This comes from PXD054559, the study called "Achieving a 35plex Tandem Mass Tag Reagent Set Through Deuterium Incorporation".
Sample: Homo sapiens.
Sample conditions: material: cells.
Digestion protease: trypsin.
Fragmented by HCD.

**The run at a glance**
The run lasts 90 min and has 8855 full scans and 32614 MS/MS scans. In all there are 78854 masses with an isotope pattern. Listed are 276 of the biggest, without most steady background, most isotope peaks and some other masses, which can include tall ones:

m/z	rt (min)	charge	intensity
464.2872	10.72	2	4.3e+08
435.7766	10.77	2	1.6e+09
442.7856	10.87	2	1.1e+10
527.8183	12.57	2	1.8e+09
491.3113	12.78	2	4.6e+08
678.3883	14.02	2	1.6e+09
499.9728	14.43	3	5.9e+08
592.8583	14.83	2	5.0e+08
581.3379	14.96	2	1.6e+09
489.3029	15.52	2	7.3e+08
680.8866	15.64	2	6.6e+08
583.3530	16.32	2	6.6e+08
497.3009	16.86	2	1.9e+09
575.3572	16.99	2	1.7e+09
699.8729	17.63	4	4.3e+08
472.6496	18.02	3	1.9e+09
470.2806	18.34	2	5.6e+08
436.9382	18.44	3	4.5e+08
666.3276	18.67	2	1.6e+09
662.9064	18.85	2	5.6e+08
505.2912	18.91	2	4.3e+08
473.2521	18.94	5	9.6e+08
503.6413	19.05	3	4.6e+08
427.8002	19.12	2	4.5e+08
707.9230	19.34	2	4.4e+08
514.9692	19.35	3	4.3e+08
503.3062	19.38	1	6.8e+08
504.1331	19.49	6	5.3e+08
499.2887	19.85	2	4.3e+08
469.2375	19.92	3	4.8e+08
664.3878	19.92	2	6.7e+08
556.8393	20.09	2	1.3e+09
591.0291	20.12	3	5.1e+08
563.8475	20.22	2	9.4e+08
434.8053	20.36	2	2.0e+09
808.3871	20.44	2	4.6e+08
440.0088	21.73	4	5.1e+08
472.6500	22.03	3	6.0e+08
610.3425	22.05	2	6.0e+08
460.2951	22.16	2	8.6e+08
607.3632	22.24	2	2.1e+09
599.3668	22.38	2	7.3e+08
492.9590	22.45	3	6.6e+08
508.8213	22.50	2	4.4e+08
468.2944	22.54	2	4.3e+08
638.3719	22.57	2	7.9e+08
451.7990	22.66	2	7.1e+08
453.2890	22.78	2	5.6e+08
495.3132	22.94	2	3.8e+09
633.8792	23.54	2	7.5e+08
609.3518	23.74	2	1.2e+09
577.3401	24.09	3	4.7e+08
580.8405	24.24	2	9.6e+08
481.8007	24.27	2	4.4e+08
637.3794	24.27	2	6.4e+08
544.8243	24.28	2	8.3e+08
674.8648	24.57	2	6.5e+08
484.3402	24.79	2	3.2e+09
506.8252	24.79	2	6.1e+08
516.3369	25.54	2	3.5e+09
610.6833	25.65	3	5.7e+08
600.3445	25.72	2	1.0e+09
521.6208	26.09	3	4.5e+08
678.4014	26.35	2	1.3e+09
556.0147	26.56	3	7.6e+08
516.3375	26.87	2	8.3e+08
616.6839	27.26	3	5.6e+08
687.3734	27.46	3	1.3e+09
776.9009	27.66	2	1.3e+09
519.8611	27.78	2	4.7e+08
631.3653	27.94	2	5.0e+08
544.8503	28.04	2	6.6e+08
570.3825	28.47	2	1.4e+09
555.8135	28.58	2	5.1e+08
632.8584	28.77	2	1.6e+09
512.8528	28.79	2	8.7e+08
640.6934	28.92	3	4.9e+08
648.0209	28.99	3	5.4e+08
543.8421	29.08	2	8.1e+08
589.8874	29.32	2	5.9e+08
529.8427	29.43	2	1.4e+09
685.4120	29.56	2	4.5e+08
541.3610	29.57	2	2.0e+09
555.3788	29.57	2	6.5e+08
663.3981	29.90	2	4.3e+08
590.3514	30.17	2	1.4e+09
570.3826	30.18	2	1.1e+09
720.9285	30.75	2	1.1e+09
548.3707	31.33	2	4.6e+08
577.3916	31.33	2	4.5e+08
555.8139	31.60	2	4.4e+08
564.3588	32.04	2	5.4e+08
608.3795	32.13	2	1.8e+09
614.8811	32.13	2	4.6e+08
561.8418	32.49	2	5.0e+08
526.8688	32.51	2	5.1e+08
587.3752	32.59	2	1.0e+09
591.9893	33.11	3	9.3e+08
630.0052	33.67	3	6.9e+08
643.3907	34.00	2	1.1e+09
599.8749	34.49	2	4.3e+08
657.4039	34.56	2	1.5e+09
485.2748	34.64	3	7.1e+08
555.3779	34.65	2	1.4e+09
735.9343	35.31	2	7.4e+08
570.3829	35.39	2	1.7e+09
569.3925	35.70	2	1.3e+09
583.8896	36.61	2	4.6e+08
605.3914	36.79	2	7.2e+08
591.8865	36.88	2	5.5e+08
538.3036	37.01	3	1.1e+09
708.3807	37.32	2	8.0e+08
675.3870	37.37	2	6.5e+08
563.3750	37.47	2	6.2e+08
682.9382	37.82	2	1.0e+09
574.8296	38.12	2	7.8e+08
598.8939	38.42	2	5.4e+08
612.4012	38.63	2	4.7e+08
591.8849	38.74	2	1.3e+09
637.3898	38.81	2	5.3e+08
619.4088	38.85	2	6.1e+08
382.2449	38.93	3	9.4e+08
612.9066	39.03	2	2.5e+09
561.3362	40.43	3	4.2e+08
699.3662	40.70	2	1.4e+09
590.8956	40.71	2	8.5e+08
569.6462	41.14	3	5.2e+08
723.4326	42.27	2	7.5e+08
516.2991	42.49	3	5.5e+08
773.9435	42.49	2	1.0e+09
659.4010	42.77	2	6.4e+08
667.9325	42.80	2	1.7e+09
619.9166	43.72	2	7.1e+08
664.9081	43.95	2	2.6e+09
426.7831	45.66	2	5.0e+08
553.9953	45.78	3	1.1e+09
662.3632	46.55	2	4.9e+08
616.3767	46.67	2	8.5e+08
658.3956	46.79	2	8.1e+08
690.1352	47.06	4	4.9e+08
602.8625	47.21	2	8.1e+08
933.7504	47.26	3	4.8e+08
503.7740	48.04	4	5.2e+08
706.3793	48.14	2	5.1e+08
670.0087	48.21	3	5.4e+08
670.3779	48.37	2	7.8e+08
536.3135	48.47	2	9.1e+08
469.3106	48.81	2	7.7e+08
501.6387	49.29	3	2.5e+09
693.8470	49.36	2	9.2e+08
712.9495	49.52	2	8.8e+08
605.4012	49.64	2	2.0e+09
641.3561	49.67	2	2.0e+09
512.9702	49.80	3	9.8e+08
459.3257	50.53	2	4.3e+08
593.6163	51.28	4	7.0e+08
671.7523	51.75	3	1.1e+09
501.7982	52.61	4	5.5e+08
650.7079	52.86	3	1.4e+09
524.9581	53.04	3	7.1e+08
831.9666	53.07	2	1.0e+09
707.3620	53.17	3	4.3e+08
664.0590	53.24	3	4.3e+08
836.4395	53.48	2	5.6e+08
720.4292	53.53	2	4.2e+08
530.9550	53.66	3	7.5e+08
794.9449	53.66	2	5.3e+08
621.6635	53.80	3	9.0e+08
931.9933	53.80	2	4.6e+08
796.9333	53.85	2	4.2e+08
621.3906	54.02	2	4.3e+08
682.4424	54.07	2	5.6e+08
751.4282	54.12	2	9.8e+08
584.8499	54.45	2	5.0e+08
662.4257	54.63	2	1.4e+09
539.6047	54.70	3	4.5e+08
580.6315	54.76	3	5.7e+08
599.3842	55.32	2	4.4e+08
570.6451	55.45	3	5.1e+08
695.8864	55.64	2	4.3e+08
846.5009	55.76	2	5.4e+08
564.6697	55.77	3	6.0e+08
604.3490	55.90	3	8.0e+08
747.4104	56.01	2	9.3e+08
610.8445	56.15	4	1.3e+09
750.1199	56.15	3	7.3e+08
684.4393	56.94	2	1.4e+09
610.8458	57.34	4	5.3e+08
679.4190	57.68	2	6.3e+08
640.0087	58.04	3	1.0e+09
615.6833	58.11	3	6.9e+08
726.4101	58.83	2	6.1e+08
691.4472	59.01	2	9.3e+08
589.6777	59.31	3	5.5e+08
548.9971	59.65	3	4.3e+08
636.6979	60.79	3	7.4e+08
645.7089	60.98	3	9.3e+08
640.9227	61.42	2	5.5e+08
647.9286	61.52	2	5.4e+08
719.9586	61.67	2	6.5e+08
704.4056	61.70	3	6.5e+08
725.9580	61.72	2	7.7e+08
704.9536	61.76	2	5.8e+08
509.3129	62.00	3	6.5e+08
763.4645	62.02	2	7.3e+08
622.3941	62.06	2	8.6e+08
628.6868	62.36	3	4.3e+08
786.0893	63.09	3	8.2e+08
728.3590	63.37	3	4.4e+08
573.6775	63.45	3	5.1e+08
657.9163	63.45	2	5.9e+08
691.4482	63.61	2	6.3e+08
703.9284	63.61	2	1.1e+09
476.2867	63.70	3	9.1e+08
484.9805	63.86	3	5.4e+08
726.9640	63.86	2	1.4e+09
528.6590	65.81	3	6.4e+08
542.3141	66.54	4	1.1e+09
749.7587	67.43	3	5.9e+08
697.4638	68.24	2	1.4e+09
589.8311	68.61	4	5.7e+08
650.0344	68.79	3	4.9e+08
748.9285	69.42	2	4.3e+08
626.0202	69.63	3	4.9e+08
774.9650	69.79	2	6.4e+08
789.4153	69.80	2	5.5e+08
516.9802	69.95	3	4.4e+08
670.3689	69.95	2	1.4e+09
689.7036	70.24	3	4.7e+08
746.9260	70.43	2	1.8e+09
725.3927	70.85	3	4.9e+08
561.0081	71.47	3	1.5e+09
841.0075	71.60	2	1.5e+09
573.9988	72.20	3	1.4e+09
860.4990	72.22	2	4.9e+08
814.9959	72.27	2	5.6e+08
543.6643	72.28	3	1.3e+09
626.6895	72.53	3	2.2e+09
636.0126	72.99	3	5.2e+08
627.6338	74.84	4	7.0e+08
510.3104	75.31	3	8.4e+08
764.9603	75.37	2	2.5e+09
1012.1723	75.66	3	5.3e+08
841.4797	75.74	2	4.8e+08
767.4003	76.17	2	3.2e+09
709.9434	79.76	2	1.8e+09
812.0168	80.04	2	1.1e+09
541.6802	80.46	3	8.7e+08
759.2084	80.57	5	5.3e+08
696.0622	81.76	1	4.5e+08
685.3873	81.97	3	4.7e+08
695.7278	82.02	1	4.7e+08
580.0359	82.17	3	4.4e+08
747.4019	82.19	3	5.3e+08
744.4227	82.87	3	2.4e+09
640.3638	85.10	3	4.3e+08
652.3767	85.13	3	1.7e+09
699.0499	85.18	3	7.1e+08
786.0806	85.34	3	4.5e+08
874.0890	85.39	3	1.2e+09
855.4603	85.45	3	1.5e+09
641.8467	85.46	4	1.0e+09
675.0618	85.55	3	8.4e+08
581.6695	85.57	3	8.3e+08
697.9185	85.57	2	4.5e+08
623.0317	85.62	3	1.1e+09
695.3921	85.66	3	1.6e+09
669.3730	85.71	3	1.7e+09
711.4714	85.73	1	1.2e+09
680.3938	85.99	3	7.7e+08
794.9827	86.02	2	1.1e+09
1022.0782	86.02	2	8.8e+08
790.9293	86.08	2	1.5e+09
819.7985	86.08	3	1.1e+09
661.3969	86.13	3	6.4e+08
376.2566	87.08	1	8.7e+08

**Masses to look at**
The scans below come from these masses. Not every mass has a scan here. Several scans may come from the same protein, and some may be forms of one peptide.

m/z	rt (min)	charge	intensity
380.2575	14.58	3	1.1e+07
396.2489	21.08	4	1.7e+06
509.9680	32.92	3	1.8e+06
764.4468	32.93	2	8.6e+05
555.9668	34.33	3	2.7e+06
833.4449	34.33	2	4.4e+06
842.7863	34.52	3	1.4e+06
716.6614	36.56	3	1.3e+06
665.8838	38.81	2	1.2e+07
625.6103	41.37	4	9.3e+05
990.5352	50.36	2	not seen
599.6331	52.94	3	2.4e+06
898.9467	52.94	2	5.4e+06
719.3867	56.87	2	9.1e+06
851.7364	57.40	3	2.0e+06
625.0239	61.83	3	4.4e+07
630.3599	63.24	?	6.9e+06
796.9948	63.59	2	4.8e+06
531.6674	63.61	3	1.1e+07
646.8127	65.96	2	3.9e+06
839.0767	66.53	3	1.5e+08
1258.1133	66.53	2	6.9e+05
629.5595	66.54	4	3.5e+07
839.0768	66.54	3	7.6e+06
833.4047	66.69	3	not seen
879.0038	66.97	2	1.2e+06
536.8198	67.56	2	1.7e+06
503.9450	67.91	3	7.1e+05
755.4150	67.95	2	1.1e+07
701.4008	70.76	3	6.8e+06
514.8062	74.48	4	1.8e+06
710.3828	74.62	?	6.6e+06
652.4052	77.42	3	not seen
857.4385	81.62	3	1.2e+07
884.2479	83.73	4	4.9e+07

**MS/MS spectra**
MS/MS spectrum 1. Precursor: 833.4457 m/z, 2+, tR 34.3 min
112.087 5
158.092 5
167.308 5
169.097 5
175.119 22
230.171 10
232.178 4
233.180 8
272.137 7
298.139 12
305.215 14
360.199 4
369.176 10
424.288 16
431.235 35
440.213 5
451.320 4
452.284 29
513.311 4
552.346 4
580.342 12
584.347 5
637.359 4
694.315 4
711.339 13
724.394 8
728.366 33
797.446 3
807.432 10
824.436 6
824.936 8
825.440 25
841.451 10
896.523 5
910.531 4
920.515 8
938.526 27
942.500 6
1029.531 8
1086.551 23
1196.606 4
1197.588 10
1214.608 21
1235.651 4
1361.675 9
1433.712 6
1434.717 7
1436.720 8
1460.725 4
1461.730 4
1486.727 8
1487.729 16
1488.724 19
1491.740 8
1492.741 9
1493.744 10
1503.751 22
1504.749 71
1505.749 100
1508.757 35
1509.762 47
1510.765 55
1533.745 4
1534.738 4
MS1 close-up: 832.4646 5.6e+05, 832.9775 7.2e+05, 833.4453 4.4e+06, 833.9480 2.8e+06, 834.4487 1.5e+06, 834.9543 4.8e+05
Best candidate: [+304.2071]-FQGSTLPAEAANR
Chance of being right: 99%
Source protein: Trafficking protein particle complex subunit 9 (TRAPPC9, Q96Q05)
Annotation: 112.087 imm. R-NH3 | 158.092 y1-NH3 | 175.119 y1 | 272.137 y2-NH3 | 298.139 internal PAE | 305.215 tag ion | 360.199 y3 | 369.176 internal PAEA | 424.288 a1 | 431.235 y4 | 440.213 internal PAEAA | 452.284 b1 | 552.346 a2 | 580.342 b2 | 637.359 b3 | 711.339 y7-NH3 | 724.394 b4 | 728.366 y7 | 797.446 a5 | 807.432 b5-H2O | 824.436 precursor-H2O²⁺ | 824.936 precursor-NH3²⁺ | 825.440 b5 | 841.451 y8 | 910.531 a6 | 920.515 b6-H2O | 938.526 b6 | 942.500 y9 | 1029.531 y10 | 1086.551 y11 | 1196.606 y12-H2O | 1197.588 y12-NH3 | 1214.608 y12 | 1235.651 b9

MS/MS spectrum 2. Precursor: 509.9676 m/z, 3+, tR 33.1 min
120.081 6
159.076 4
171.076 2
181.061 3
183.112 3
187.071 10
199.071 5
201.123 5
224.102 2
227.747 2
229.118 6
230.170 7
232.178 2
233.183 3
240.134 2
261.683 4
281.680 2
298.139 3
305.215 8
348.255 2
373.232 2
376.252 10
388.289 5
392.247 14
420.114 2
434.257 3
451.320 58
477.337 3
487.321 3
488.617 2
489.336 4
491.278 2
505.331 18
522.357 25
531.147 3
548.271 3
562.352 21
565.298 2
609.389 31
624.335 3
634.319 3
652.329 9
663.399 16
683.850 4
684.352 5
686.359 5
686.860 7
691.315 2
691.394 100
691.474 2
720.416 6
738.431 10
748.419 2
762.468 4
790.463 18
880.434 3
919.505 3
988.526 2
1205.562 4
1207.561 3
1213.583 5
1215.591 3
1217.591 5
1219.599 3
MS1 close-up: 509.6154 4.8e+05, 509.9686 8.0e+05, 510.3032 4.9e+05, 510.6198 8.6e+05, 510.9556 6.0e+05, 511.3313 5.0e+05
Best candidate: [+304.2071]-SIGEVESAK[+304.2071]
Chance of being right: 99%
Source protein: ELAV-like protein 1 (ELAVL1, Q15717)
Annotation: 159.076 internal SA | 187.071 internal GE | 201.123 internal EV-CO | 229.118 internal EV | 261.683 y2²⁺ | 305.215 tag ion | 392.247 b1 | 451.320 y1 | 477.337 a2 | 487.321 b2-H2O | 505.331 b2 | 522.357 y2 | 562.352 b3 | 609.389 y3 | 663.399 a4 | 691.394 b4 | 720.416 y4-H2O | 738.431 y4 | 762.468 a5 | 790.463 b5 | 919.505 b6 | 988.526 b7-H2O

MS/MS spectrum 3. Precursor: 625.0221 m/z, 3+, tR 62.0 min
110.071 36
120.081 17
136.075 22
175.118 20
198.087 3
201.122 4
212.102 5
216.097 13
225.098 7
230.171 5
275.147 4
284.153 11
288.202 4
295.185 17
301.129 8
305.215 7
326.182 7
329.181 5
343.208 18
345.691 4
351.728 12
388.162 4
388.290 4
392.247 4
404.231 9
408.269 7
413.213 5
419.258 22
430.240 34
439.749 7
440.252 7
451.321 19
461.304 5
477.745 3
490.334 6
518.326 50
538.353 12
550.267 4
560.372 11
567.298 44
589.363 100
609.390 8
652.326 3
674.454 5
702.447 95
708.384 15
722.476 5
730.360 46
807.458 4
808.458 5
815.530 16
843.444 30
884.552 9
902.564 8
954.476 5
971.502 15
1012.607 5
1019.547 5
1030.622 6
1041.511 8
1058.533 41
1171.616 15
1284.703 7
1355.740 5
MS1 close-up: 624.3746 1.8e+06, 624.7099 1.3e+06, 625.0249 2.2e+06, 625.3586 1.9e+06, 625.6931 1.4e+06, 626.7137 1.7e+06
Best candidate: [+304.2071]-NVALLSQLYHSPAR
Chance of being right: 99%
Source protein: ELAV-like protein 1 (ELAVL1, Q15717)
Annotation: 110.071 imm. H | 136.075 imm. Y | 175.118 y1 | 198.087 internal SQ-H2O | 201.122 internal LS | 216.097 internal SQ | 225.098 internal HS | 275.147 y5-H2O²⁺ | 284.153 y5²⁺ | 301.129 internal YH | 305.215 tag ion | 326.182 y3-NH3 | 329.181 internal LSQ | 343.208 y3 | 388.162 internal YHS | 413.213 y4-NH3 | 419.258 b1 | 430.240 y4 | 477.745 y8-NH3²⁺ | 490.334 a2 | 518.326 b2 | 550.267 y5-NH3 | 567.298 y5 | 589.363 b3 | 674.454 a4 | 702.447 b4 | 730.360 y6 | 815.530 b5 | 843.444 y7 | 884.552 b6-H2O | 902.564 b6 | 954.476 y8-NH3 | 971.502 y8 | 1012.607 b7-H2O | 1030.622 b7 | 1041.511 y9-NH3 | 1058.533 y9 | 1171.616 y10 | 1284.703 y11 | 1355.740 y12

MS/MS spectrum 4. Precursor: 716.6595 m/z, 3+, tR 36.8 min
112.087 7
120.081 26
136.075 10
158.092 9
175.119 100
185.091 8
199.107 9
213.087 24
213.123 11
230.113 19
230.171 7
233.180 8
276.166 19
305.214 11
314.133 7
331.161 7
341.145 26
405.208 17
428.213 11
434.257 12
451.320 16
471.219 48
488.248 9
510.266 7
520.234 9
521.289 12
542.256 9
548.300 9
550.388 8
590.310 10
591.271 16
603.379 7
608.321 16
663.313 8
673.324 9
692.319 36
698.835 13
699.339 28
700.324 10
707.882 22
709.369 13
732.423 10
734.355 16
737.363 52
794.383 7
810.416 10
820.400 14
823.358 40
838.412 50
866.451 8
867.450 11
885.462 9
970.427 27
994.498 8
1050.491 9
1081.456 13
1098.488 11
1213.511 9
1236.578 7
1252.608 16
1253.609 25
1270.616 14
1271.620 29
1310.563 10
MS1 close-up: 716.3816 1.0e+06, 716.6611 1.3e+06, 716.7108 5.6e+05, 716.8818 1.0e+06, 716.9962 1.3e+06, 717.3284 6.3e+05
Best candidate: [+304.2071]-ESSETPDQFMTADETR
Chance of being right: 99%
Source protein: CD44 antigen (CD44, P16070)
Annotation: 112.087 imm. R-NH3 | 120.081 imm. F | 158.092 y1-NH3 | 175.119 y1 | 185.091 internal PD-CO | 199.107 internal TP | 213.087 internal PD | 276.166 y2 | 305.214 tag ion | 314.133 internal TPD | 341.145 internal PDQ | 405.208 y3 | 434.257 b1 | 520.234 y4 | 521.289 b2 | 590.310 b3-H2O | 591.271 y5 | 608.321 b3 | 692.319 y6 | 709.369 a4 | 737.363 b4 | 810.416 a5 | 820.400 b5-H2O | 823.358 y7 | 838.412 b5 | 970.427 y8 | 1050.491 b7 | 1081.456 y9-NH3 | 1098.488 y9 | 1213.511 y10 | 1310.563 y11

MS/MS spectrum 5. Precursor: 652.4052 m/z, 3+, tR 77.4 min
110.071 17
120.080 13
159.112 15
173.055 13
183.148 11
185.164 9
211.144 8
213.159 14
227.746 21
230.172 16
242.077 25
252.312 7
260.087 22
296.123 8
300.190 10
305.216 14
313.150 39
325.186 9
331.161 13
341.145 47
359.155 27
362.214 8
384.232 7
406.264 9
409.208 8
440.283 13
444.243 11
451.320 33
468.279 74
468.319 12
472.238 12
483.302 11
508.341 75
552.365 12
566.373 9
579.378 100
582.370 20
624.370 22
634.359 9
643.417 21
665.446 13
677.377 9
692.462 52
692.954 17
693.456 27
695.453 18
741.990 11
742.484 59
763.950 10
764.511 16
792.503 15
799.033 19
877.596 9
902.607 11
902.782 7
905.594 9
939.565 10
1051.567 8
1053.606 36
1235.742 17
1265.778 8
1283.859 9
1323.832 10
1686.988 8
Best candidate: GDSVIVVLRNPLIAGK[+304.2071]
Chance of being right: 99%
Source protein: Small nuclear ribonucleoprotein Sm D2 (SNRPD2, P62316)
Annotation: 173.055 b2 | 183.148 internal PL-CO | 185.164 internal VI-CO | 211.144 internal PL | 213.159 internal VI | 242.077 b3-H2O | 260.087 b3 | 300.190 internal SVI | 305.216 tag ion | 325.186 internal NPL | 331.161 a4 | 341.145 b4-H2O | 359.155 b4 | 384.232 internal LRN | 444.243 a5 | 451.320 y1 | 472.238 b5 | 483.302 internal VLRN | 508.341 y2 | 579.378 y3 | 643.417 y9²⁺ | 692.462 y4 | 692.954 y10²⁺ | 693.456 y10²⁺ iso1 | 742.484 y11²⁺ | 799.033 y12²⁺ | 902.607 y6 | 939.565 b9 | 1053.606 b10

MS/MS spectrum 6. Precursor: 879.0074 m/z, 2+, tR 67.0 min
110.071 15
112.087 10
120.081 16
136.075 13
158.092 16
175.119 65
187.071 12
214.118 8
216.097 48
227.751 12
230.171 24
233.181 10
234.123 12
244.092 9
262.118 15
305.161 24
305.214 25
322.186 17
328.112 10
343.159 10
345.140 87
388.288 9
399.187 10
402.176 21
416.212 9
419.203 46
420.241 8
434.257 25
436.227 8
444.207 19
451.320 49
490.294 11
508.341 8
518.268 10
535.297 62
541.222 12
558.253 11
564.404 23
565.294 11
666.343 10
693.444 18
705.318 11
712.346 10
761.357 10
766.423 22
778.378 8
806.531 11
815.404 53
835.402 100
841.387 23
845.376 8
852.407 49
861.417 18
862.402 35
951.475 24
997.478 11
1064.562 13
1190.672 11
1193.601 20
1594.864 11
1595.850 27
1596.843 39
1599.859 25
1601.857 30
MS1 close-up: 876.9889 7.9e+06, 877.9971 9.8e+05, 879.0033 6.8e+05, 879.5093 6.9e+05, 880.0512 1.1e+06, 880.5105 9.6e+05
Best candidate: [+304.2071]-EMTADVIELK[+304.2071]
Chance of being right: 99%
Source protein: Isoleucine--tRNA ligase, mitochondrial (IARS2, Q9NSE4)
Annotation: 305.214 tag ion | 434.257 b1 | 451.320 y1 | 564.404 y2 | 565.294 b2 | 666.343 b3 | 693.444 y3 | 806.531 y4 | 852.407 b5 | 951.475 b6 | 1064.562 b7 | 1193.601 b8

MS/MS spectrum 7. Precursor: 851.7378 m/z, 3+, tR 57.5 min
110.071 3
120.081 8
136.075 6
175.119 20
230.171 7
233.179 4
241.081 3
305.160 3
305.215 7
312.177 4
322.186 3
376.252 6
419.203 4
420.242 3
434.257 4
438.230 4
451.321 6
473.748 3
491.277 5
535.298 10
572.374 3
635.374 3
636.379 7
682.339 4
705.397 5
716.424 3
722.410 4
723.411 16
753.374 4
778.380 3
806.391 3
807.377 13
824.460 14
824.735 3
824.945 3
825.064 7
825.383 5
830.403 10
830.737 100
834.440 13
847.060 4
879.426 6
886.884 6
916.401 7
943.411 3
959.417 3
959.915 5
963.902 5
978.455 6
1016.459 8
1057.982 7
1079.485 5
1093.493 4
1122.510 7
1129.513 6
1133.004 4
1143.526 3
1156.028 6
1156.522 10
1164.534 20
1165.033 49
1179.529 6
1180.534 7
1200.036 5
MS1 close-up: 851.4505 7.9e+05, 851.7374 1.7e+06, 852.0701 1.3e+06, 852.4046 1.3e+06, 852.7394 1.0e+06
Best candidate: [+304.2071]-AM[+15.9949]LSGPGQFAENETNEVNFR, carrying a sodium ion in place of a proton (+21.982 Da) at an undetermined site
Chance of being right: 40%
Also possible: other - 60%
Source protein: Elongin-C (ELOC, Q15369), if the peptide is right
Annotation: 120.081 imm. F | 175.119 y1 | 305.160 y2-NH3 | 305.215 tag ion | 322.186 y2 | 376.252 b1 | 419.203 y3-NH3 | 535.298 y4 | 572.374 b3-CH4SO | 636.379 b3 | 705.397 b4-H2O | 716.424 b5-CH4SO | 723.411 b4 | 778.380 y6 | 830.403 precursor-CH4SO³⁺ | 879.426 y7 | 959.417 y17²⁺ | 959.915 y17²⁺ iso1 | 1122.510 y9

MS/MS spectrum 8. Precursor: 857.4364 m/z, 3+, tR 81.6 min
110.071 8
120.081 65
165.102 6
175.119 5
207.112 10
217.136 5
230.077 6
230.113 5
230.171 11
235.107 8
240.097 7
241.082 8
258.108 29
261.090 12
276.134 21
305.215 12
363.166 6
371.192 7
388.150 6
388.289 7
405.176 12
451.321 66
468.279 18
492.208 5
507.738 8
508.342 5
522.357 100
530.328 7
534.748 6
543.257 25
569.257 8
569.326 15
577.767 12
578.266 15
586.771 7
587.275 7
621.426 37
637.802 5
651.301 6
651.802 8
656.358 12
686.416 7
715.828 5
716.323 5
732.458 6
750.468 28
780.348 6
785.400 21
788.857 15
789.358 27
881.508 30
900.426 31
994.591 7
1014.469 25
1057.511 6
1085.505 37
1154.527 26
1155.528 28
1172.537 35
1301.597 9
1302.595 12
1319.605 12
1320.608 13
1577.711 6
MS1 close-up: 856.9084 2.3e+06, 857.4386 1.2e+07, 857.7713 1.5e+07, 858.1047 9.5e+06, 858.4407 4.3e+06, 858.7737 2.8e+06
Best candidate: [+304.2071]-YTSEDNASFQEIMEVAK[+304.2071]
Chance of being right: 99%
Source protein: Splicing factor ESS-2 homolog (ESS2, Q96DF8)
Annotation: 120.081 imm. F | 207.112 internal SF-CO | 230.077 internal DN | 230.113 internal QE-CO | 235.107 internal SF | 240.097 internal QE-H2O | 258.108 internal QE | 261.090 internal ME | 276.134 internal FQ | 305.215 tag ion | 363.166 internal SFQ | 371.192 internal QEI | 405.176 internal FQE | 451.321 y1 | 468.279 b1 | 492.208 internal SFQE | 522.357 y2 | 569.326 b2 | 621.426 y3 | 656.358 b3 | 732.458 y4-H2O | 750.468 y4 | 785.400 b4 | 881.508 y5 | 900.426 b5 | 994.591 y6 | 1014.469 b6 | 1057.511 a7 | 1085.505 b7 | 1154.527 b8-H2O | 1155.528 b8-H2O iso1 | 1172.537 b8 | 1301.597 b9-H2O | 1302.595 b9-H2O iso1 | 1319.605 b9 | 1320.608 b9 iso1

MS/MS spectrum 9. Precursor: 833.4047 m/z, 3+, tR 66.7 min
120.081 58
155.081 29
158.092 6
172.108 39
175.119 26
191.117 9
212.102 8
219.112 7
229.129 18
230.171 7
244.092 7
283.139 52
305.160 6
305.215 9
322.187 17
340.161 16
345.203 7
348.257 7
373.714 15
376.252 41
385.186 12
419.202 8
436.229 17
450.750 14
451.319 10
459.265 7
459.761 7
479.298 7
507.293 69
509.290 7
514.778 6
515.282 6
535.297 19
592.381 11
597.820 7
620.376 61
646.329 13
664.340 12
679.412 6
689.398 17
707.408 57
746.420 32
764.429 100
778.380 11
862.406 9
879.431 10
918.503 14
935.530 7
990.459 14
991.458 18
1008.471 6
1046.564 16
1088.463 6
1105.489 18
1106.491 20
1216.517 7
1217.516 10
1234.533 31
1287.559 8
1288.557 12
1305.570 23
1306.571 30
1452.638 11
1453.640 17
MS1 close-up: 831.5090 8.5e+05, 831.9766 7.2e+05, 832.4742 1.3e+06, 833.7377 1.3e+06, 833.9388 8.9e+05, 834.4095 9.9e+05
Best candidate: unassigned

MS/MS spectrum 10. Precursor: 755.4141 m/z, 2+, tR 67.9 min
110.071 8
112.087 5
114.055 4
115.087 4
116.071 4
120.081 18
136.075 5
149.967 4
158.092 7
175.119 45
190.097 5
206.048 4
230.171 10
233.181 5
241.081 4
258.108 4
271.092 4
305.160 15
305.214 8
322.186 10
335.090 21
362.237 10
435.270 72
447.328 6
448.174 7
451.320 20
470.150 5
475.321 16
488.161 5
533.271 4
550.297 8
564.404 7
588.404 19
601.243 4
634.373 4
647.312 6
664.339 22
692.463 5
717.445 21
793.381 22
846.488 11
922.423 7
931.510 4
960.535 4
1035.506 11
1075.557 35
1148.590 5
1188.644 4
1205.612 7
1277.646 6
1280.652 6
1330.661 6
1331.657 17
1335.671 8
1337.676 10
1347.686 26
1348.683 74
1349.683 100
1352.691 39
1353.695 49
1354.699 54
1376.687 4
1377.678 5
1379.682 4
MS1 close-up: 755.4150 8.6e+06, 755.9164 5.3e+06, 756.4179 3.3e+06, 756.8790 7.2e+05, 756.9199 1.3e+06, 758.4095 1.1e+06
Best candidate: [+304.2071]-GLLEENDIFR
Chance of being right: 99%
Source protein: F-box only protein 11 (FBXO11, Q86XK2)
Annotation: 112.087 imm. R-NH3 | 120.081 imm. F | 158.092 y1-NH3 | 175.119 y1 | 305.160 y2-NH3 | 305.214 tag ion | 322.186 y2 | 362.237 b1 | 435.270 y3 | 447.328 a2 | 475.321 b2 | 488.161 internal EEND | 533.271 y4-NH3 | 550.297 y4 | 588.404 b3 | 647.312 y5-NH3 | 664.339 y5 | 717.445 b4 | 793.381 y6 | 846.488 b5 | 922.423 y7 | 960.535 b6 | 1035.506 y8 | 1075.557 b7 | 1148.590 y9 | 1188.644 b8

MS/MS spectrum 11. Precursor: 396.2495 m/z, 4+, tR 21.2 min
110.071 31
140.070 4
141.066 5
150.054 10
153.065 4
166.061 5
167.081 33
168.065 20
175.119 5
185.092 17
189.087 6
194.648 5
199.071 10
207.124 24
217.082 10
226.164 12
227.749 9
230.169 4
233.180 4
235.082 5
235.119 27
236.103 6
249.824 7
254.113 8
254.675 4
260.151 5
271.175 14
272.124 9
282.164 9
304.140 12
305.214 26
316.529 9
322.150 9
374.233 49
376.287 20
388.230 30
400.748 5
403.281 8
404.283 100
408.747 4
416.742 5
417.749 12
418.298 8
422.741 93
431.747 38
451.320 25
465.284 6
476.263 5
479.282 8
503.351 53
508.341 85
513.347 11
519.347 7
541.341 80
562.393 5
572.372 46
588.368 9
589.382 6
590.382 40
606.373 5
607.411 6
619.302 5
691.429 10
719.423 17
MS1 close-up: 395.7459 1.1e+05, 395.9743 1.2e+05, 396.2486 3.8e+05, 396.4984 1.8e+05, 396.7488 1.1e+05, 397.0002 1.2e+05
Best candidate: [+304.2071]-VHPHSLVGK[+304.2071]
Chance of being right: 99%
Source protein: Transcription factor RelB (RELB, Q01201)
Annotation: 110.071 imm. H | 207.124 internal HP-CO | 226.164 y1²⁺ | 235.119 internal HP | 254.675 y2²⁺ | 271.175 b2²⁺ | 304.140 internal PHS-H2O | 305.214 tag ion | 322.150 internal PHS | 376.287 a1 | 388.230 b4²⁺ | 404.283 b1 | 422.741 b5-H2O²⁺ | 431.747 b5²⁺ | 451.320 y1 | 479.282 b6-H2O²⁺ | 508.341 y2 | 513.347 a2 | 541.341 b2 | 590.382 y3-NH3 | 607.411 y3

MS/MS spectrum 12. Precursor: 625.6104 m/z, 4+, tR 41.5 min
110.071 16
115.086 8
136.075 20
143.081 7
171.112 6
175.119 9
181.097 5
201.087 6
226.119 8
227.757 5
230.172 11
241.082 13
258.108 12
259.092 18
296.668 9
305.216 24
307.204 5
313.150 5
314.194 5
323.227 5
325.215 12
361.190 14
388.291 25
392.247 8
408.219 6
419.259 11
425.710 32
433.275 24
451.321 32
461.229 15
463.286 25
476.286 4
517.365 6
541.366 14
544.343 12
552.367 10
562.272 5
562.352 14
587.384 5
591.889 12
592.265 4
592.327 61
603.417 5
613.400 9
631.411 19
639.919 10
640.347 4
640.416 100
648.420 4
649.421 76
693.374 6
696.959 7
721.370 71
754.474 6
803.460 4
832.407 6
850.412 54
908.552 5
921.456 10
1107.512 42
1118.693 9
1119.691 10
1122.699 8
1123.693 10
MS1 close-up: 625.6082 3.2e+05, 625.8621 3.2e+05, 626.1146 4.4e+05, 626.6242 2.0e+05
Best candidate: [+304.2071]-SAEEEAADLPTK[+304.2071]PTK[+304.2071]
Chance of being right: 99%
Source protein: PEST proteolytic signal-containing nuclear protein (PCNP, Q8WW12)
Annotation: 115.086 internal AA-CO | 143.081 internal AA | 201.087 internal AE | 241.082 internal EE-H2O | 258.108 internal AAD | 259.092 internal EE | 305.216 tag ion | 325.215 y3²⁺ | 392.247 b1 | 451.321 y1 | 463.286 b2 | 541.366 y4²⁺ | 552.367 y2 | 591.889 y5²⁺ | 592.327 b3 | 631.411 y3-H2O | 640.416 y6²⁺ | 649.421 y3 | 693.374 a4 | 696.959 y7²⁺ | 721.370 b4 | 754.474 y8²⁺ | 832.407 b5-H2O | 850.412 b5 | 921.456 b6 | 1107.512 b8

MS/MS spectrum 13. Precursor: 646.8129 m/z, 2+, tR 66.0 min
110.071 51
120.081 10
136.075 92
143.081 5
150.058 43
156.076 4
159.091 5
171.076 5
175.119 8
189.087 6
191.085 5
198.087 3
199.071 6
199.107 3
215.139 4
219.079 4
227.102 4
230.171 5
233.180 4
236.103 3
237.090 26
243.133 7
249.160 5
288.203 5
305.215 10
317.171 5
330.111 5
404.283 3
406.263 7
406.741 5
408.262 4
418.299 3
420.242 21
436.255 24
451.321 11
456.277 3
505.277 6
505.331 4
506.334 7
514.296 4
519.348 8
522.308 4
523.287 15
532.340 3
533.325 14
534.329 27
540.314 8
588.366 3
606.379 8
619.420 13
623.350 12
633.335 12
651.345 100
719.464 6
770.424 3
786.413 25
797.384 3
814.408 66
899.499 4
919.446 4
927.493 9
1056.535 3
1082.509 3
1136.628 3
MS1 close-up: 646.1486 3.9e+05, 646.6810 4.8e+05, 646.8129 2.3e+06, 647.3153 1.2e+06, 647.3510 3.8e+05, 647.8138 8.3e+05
Best candidate: [+304.2071]-MSQYLESM
Chance of being right: 99%
Source protein: NADH-cytochrome b5 reductase 3 (CYB5R3, P00387)
Annotation: 136.075 imm. Y | 150.058 y1 | 215.139 internal LE-CO | 219.079 y2-H2O | 237.090 y2 | 243.133 internal LE | 305.215 tag ion | 408.262 a1 | 436.255 b1 | 505.277 b2-H2O | 523.287 b2 | 623.350 a3 | 633.335 b3-H2O | 651.345 b3 | 786.413 a4 | 797.384 b4-NH3 | 814.408 b4 | 899.499 a5 | 927.493 b5 | 1056.535 b6

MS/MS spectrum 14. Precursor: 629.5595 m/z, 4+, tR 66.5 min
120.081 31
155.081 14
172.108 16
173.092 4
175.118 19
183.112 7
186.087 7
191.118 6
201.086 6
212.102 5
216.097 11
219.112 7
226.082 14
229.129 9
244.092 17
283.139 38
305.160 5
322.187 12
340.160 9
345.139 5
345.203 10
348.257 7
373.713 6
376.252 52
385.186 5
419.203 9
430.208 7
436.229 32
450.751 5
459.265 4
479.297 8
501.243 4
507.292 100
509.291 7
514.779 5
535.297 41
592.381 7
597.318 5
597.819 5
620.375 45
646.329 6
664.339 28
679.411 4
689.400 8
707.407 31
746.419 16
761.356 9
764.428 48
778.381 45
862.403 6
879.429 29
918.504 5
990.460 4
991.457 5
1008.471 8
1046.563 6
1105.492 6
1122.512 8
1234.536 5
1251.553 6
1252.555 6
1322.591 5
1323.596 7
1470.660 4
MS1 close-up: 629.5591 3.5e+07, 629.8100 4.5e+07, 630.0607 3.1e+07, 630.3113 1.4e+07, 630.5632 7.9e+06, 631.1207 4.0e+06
Best candidate: [+304.2071]-AMLSGPGQFAENETNEVNFR
Chance of being right: 99%
Source protein: Elongin-C (ELOC, Q15369)
Annotation: 120.081 imm. F | 155.081 internal GP | 173.092 internal AE-CO | 175.118 y1 | 186.087 internal GQ | 191.118 internal FA-CO | 201.086 internal AE | 212.102 internal GPG | 216.097 internal TN | 219.112 internal FA | 226.082 internal EN-H2O | 244.092 internal EN | 283.139 internal PGQ | 305.160 y2-NH3 | 322.187 y2 | 340.160 internal GPGQ | 345.139 internal NET | 348.257 a1 | 376.252 b1 | 419.203 y3-NH3 | 430.208 internal PGQF | 436.229 y3 | 479.297 a2 | 501.243 internal PGQFA | 507.292 b2 | 535.297 y4 | 592.381 a3 | 620.375 b3 | 646.329 y5-H2O | 664.339 y5 | 679.411 a4 | 689.400 b4-H2O | 707.407 b4 | 746.419 b5-H2O | 761.356 y6-NH3 | 764.428 b5 | 778.381 y6 | 862.403 y7-NH3 | 879.429 y7 | 918.504 b7 | 990.460 y8-H2O | 991.457 y8-H2O iso1 | 1008.471 y8 | 1046.563 b8 | 1105.492 y9-NH3 | 1122.512 y9 | 1234.536 y10-NH3 | 1251.553 y10 | 1252.555 y10 iso1 | 1322.591 y11 | 1323.596 y11 iso1

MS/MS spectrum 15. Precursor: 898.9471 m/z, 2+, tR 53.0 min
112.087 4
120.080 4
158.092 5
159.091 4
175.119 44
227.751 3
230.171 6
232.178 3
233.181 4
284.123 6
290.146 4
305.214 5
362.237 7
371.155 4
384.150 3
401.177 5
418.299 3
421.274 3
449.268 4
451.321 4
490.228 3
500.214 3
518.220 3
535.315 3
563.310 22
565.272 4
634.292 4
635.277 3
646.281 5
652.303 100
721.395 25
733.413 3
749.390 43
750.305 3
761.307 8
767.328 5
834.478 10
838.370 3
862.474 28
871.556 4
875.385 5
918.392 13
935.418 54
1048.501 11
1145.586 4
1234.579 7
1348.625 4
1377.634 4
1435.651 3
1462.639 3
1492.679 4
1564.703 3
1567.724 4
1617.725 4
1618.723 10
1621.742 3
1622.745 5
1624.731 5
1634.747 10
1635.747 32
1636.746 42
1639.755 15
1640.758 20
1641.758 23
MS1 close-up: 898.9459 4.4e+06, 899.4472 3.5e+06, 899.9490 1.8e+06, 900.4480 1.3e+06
Best candidate: [+304.2071]-GSNWIPADSFQDR
Chance of being right: 99%
Source protein: Beta-mannosidase (MANBA, O00462)
Annotation: 112.087 imm. R-NH3 | 120.080 imm. F | 158.092 y1-NH3 | 159.091 imm. W | 175.119 y1 | 284.123 internal PAD | 290.146 y2 | 305.214 tag ion | 362.237 b1 | 371.155 internal PADS | 401.177 y3-NH3 | 421.274 a2 | 449.268 b2 | 518.220 internal PADSF | 535.315 a3 | 563.310 b3 | 565.272 y4 | 634.292 y5-H2O | 635.277 y5-NH3 | 646.281 internal PADSFQ | 652.303 y5 | 721.395 a4 | 749.390 b4 | 750.305 y6-NH3 | 767.328 y6 | 834.478 a5 | 838.370 y7 | 862.474 b5 | 918.392 y8-NH3 | 935.418 y8 | 1048.501 y9 | 1145.586 b8 | 1234.579 y10 | 1348.625 y11 | 1435.651 y12

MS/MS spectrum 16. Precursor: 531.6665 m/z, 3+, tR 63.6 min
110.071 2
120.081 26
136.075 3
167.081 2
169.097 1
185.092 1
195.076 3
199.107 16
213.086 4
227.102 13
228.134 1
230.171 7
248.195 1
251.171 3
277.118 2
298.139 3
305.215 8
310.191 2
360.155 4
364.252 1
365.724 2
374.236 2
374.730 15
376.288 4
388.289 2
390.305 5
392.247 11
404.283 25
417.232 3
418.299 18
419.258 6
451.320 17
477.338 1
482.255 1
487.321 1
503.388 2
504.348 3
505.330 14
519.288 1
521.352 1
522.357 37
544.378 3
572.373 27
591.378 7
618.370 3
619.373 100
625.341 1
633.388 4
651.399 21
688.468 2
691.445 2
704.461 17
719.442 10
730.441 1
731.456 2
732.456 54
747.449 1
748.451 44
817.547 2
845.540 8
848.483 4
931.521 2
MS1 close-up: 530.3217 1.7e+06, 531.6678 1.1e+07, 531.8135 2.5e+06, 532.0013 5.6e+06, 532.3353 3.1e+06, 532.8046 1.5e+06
Best candidate: [+304.2071]-SLNLLPEAK[+304.2071]
Chance of being right: 99%
Source protein: Amyloid-beta A4 precursor protein-binding family A member 2 (APBA2, Q99767)
Annotation: 199.107 internal PE-CO | 227.102 internal PE | 228.134 internal LN | 298.139 internal PEA | 305.215 tag ion | 364.252 a1 | 365.724 y4-H2O²⁺ | 374.730 y4²⁺ | 392.247 b1 | 451.320 y1 | 477.338 a2 | 487.321 b2-H2O | 504.348 y2-H2O | 505.330 b2 | 522.357 y2 | 591.378 a3 | 619.373 b3 | 633.388 y3-H2O | 651.399 y3 | 704.461 a4 | 730.441 y4-H2O | 732.456 b4 | 748.451 y4 | 817.547 a5 | 845.540 b5

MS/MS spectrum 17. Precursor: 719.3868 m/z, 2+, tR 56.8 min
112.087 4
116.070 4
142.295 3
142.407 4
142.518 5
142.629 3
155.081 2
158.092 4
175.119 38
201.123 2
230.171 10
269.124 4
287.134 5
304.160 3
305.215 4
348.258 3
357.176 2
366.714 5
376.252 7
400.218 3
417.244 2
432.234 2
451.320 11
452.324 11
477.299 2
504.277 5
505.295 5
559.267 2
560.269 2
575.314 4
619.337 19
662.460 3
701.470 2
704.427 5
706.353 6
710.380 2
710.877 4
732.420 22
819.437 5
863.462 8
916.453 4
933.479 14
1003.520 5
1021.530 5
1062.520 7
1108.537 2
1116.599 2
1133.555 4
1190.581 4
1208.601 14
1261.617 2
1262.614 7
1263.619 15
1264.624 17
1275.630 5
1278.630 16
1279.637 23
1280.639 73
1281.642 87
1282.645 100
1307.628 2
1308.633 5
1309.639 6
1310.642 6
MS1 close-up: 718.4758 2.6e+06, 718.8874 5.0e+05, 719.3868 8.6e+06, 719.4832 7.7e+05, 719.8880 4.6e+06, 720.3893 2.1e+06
Best candidate: [+304.2071]-AENIMASLER
Chance of being right: 99%
Source protein: Dedicator of cytokinesis protein 11 (DOCK11, Q5JSL3)
Annotation: 112.087 imm. R-NH3 | 158.092 y1-NH3 | 175.119 y1 | 287.134 y2-NH3 | 304.160 y2 | 305.215 tag ion | 348.258 a1 | 357.176 internal ENI | 376.252 b1 | 400.218 y3-NH3 | 417.244 y3 | 477.299 a2 | 504.277 y4 | 505.295 b2 | 575.314 y5 | 619.337 b3 | 704.427 a4 | 706.353 y6 | 710.380 precursor-H2O²⁺ | 710.877 precursor-NH3²⁺ | 732.420 b4 | 819.437 y7 | 863.462 b5 | 916.453 y8-NH3 | 933.479 y8 | 1003.520 b7-H2O | 1021.530 b7 | 1062.520 y9 | 1116.599 b8-H2O

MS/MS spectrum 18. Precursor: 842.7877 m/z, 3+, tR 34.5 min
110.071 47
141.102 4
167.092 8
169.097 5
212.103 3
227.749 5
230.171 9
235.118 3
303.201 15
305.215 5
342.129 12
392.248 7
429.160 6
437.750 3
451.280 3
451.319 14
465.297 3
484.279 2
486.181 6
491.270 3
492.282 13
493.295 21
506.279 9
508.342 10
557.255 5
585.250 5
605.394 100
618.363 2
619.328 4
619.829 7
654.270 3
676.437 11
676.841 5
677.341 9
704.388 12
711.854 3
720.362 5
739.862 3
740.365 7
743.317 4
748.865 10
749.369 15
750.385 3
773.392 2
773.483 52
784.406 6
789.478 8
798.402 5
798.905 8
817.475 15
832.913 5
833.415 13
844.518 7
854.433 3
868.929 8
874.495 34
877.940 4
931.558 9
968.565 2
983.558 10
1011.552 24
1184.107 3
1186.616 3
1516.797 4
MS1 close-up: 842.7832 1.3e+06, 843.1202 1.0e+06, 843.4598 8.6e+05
Best candidate: [+304.2071]-STPNLGHPEDSGVSAPAPGK[+304.2071]
Chance of being right: 99%
Source protein: E3 ubiquitin-protein ligase BRE1B (RNF40, O75150)
Annotation: 110.071 imm. H | 141.102 internal AP-CO | 169.097 internal AP | 212.103 internal PN | 235.118 internal HP | 303.201 y3²⁺ | 305.215 tag ion | 342.129 internal PED | 392.248 b1 | 429.160 internal PEDS | 451.319 y1 | 465.297 a2 | 486.181 internal PEDSG | 493.295 b2 | 506.279 b7²⁺ | 508.342 y2 | 585.250 internal PEDSGV | 605.394 y3 | 619.328 b9²⁺ | 676.437 y4 | 676.841 b10²⁺ | 704.388 b4 | 720.362 b11²⁺ | 739.862 b12-H2O²⁺ | 748.865 b12²⁺ | 749.369 b12²⁺ iso1 | 773.483 y5 | 789.478 a5 | 798.402 b13²⁺ | 798.905 b13²⁺ iso1 | 817.475 b5 | 832.913 b14-H2O²⁺ | 833.415 b14-NH3²⁺ | 844.518 y6 | 868.929 b15-NH3²⁺ | 874.495 b6 | 931.558 y7 | 983.558 a7 | 1011.552 b7

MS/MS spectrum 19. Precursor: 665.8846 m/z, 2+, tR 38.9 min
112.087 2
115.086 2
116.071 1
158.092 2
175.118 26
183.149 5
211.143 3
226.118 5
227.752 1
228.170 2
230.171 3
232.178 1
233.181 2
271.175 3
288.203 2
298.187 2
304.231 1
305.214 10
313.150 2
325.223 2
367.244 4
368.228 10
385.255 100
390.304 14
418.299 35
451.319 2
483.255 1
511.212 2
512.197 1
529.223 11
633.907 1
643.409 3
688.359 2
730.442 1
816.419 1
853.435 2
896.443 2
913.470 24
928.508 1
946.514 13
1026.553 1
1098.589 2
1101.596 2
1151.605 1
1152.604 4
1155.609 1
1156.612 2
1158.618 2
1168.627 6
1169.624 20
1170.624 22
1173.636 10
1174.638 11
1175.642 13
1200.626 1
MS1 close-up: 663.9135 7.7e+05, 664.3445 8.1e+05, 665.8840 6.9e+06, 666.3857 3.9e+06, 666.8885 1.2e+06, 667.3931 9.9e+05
Best candidate: [+304.2071]-LPQSTDPLR
Chance of being right: 99%
Source protein: Beta-mannosidase (MANBA, O00462)
Annotation: 112.087 imm. R-NH3 | 158.092 y1-NH3 | 175.118 y1 | 183.149 internal PL-CO | 211.143 internal PL | 226.118 internal PQ | 271.175 y2-NH3 | 288.203 y2 | 305.214 tag ion | 313.150 internal PQS | 367.244 y3-H2O | 368.228 y3-NH3 | 385.255 y3 | 390.304 a1 | 418.299 b1 | 483.255 y4-NH3 | 529.223 internal PQSTD | 643.409 b3 | 688.359 y6 | 730.442 b4 | 816.419 y7 | 896.443 y8-NH3 | 913.470 y8 | 928.508 b6-H2O | 946.514 b6

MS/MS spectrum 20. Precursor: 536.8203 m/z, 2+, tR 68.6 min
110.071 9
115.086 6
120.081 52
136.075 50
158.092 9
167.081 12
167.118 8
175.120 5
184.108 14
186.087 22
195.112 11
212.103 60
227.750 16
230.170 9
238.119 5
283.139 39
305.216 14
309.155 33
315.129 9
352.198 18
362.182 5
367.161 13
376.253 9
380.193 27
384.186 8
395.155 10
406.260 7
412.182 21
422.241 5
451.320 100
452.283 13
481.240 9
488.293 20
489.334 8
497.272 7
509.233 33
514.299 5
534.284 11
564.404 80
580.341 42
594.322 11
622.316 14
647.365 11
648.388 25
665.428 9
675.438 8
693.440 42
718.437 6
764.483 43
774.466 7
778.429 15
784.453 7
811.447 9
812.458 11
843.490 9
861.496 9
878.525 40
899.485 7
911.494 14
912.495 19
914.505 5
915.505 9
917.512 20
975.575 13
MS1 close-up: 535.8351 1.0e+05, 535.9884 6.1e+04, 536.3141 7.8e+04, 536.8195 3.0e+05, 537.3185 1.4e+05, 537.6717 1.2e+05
Best candidate: unassigned

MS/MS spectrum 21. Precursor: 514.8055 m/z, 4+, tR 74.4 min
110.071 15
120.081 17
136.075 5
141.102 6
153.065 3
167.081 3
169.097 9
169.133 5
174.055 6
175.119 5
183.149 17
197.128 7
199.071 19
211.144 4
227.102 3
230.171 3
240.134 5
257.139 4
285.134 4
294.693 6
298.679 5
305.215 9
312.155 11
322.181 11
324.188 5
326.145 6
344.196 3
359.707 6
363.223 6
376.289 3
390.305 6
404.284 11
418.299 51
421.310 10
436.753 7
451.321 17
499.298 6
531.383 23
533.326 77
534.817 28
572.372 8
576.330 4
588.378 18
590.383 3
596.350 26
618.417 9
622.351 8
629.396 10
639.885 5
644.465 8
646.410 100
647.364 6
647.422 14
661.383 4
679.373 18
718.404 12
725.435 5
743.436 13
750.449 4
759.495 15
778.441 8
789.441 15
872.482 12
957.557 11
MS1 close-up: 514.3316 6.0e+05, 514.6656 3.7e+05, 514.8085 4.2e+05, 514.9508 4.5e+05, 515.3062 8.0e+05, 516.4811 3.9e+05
Best candidate: [+304.2071]-VW[+31.9898]GVPIPVFHHK[+304.2071]
Chance of being right: 90%
Source protein: Isoleucine--tRNA ligase, mitochondrial (IARS2, Q9NSE4)
Annotation: 110.071 imm. H | 120.081 imm. F | 294.693 y2²⁺ | 305.215 tag ion | 344.196 internal PVF | 363.223 y3²⁺ | 376.289 a1 | 404.284 b1 | 436.753 y4²⁺ | 451.321 y1 | 534.817 y6²⁺ | 588.378 y2 | 622.351 b2 | 639.885 y8²⁺ | 679.373 b3 | 725.435 y3 | 750.449 a4 | 778.441 b4

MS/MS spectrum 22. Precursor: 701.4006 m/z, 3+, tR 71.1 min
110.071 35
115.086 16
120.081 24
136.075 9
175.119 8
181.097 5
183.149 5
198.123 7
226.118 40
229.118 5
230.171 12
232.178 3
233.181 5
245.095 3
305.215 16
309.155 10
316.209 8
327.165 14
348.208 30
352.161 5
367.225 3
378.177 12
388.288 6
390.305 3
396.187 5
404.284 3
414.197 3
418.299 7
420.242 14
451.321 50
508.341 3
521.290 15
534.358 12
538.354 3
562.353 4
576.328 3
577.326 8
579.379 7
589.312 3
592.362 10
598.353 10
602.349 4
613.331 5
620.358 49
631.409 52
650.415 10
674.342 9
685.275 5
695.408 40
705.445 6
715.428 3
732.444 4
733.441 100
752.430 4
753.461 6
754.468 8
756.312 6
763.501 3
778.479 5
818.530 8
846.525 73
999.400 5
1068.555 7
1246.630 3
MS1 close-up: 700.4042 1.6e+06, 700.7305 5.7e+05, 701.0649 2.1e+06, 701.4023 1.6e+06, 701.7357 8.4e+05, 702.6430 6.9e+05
Best candidate: [+304.2071]-DTVLLPQTSFPM[+15.9949]K[+304.2071] selected as M+1
Chance of being right: 99%
Source protein: Isoleucine--tRNA ligase, mitochondrial (IARS2, Q9NSE4)
Annotation: 120.081 imm. F | 198.123 internal PQ-CO | 226.118 internal PQ | 245.095 internal PM[+15.9949] | 305.215 tag ion | 309.155 internal PQT-H2O | 316.209 y3-CH4SO²⁺ | 327.165 internal PQT | 348.208 y3²⁺ | 414.197 internal PQTS | 420.242 b1 | 451.321 y1 | 521.290 b2 | 534.358 y2-CH4SO | 592.362 a3 | 598.353 y2 | 602.349 b3-H2O | 620.358 b3 | 631.409 y3-CH4SO | 695.408 y3 | 705.445 a4 | 715.428 b4-H2O | 733.441 b4 | 778.479 y4-CH4SO | 818.530 a5 | 846.525 b5

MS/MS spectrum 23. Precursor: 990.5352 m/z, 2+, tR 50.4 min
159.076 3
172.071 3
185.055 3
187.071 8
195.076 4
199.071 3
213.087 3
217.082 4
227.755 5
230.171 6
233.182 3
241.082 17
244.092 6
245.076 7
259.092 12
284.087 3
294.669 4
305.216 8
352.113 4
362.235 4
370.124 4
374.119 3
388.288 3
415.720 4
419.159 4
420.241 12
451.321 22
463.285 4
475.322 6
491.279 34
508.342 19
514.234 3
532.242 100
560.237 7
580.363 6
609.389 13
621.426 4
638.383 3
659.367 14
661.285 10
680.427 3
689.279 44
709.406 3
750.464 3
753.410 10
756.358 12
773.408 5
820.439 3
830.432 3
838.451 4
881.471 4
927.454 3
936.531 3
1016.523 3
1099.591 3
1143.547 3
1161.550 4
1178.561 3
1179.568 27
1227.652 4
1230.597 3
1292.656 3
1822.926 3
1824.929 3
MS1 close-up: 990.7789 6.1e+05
Best candidate: [+304.2071]-GLYDQYGEEGLK[+304.2071]
Chance of being right: 90%
Source protein: DnaJ homolog subfamily B member 5 (DNAJB5, O75953)
Annotation: 305.216 tag ion | 362.235 b1 | 451.321 y1 | 475.322 b2 | 621.426 y3 | 638.383 b3 | 750.464 y4 | 753.410 b4 | 881.471 b5 | 936.531 y6 | 1099.591 y7 | 1227.652 y8 | 1230.597 b8

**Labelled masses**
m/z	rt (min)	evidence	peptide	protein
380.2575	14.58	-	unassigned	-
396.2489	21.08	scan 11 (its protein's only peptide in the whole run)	[+304.2071]-VHPHSLVGK[+304.2071]	RELB (rests on one peptide)
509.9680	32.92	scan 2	[+304.2071]-SIGEVESAK[+304.2071]	ELAVL1
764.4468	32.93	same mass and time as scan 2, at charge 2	[+304.2071]-SIGEVESAK[+304.2071]	ELAVL1
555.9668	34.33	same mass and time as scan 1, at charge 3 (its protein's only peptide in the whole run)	[+304.2071]-FQGSTLPAEAANR	TRAPPC9 (rests on one peptide)
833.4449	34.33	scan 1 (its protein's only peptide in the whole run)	[+304.2071]-FQGSTLPAEAANR	TRAPPC9 (rests on one peptide)
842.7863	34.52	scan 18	[+304.2071]-STPNLGHPEDSGVSAPAPGK[+304.2071]	RNF40
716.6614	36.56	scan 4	[+304.2071]-ESSETPDQFMTADETR	CD44
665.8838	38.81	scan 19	[+304.2071]-LPQSTDPLR	MANBA
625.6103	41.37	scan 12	[+304.2071]-SAEEEAADLPTK[+304.2071]PTK[+304.2071]	PCNP
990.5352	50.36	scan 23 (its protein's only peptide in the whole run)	[+304.2071]-GLYDQYGEEGLK[+304.2071]	DNAJB5 (rests on one peptide)
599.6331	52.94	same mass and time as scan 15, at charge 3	[+304.2071]-GSNWIPADSFQDR	MANBA
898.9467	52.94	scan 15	[+304.2071]-GSNWIPADSFQDR	MANBA
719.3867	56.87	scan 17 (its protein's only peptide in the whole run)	[+304.2071]-AENIMASLER	DOCK11 (rests on one peptide)
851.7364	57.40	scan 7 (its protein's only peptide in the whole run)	[+304.2071]-AM[+15.9949]LSGPGQFAENETNEVNFR plus a sodium ion in place of a proton (+21.982 Da), site not determined (only a guess)	ELOC, if the peptide is right (rests on one peptide)
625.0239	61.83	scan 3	[+304.2071]-NVALLSQLYHSPAR	ELAVL1
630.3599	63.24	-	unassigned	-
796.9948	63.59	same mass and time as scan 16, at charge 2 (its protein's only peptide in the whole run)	[+304.2071]-SLNLLPEAK[+304.2071]	APBA2 (rests on one peptide)
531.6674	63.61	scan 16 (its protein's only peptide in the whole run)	[+304.2071]-SLNLLPEAK[+304.2071]	APBA2 (rests on one peptide)
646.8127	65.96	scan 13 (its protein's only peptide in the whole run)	[+304.2071]-MSQYLESM	CYB5R3 (rests on one peptide)
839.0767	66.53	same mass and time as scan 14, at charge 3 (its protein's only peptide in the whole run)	[+304.2071]-AMLSGPGQFAENETNEVNFR	ELOC (rests on one peptide)
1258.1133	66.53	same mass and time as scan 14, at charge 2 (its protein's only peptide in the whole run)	[+304.2071]-AMLSGPGQFAENETNEVNFR	ELOC (rests on one peptide)
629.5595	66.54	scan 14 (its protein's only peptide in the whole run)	[+304.2071]-AMLSGPGQFAENETNEVNFR	ELOC (rests on one peptide)
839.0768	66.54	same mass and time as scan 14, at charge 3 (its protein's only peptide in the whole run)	[+304.2071]-AMLSGPGQFAENETNEVNFR	ELOC (rests on one peptide)
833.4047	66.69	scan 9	unassigned	-
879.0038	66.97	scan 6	[+304.2071]-EMTADVIELK[+304.2071]	IARS2
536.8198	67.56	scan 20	unassigned	-
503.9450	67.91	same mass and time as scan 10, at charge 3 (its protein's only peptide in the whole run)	[+304.2071]-GLLEENDIFR	FBXO11 (rests on one peptide)
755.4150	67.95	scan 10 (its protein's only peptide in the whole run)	[+304.2071]-GLLEENDIFR	FBXO11 (rests on one peptide)
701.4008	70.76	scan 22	[+304.2071]-DTVLLPQTSFPM[+15.9949]K[+304.2071] selected as M+1	IARS2
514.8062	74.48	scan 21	[+304.2071]-VW[+31.9898]GVPIPVFHHK[+304.2071]	IARS2
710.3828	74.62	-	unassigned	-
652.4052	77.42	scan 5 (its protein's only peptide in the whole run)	GDSVIVVLRNPLIAGK[+304.2071]	SNRPD2 (rests on one peptide)
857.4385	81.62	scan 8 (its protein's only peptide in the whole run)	[+304.2071]-YTSEDNASFQEIMEVAK[+304.2071]	ESS2 (rests on one peptide)
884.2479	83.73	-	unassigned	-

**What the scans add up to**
- Scans 2 and 3: 2 peptides of ELAV-like protein 1 (ELAVL1, Q15717). These scans cover residues 42-50 and 192-205 of its 326 residues.
- Scans 6, 21 and 22: 3 peptides of Isoleucine--tRNA ligase, mitochondrial (IARS2, Q9NSE4). These scans cover residues 62-74, 527-538 and 948-957 of its 1012 residues.
- Scans 15 and 19: 2 peptides of Beta-mannosidase (MANBA, O00462). These scans cover residues 354-366 and 605-613 of its 879 residues.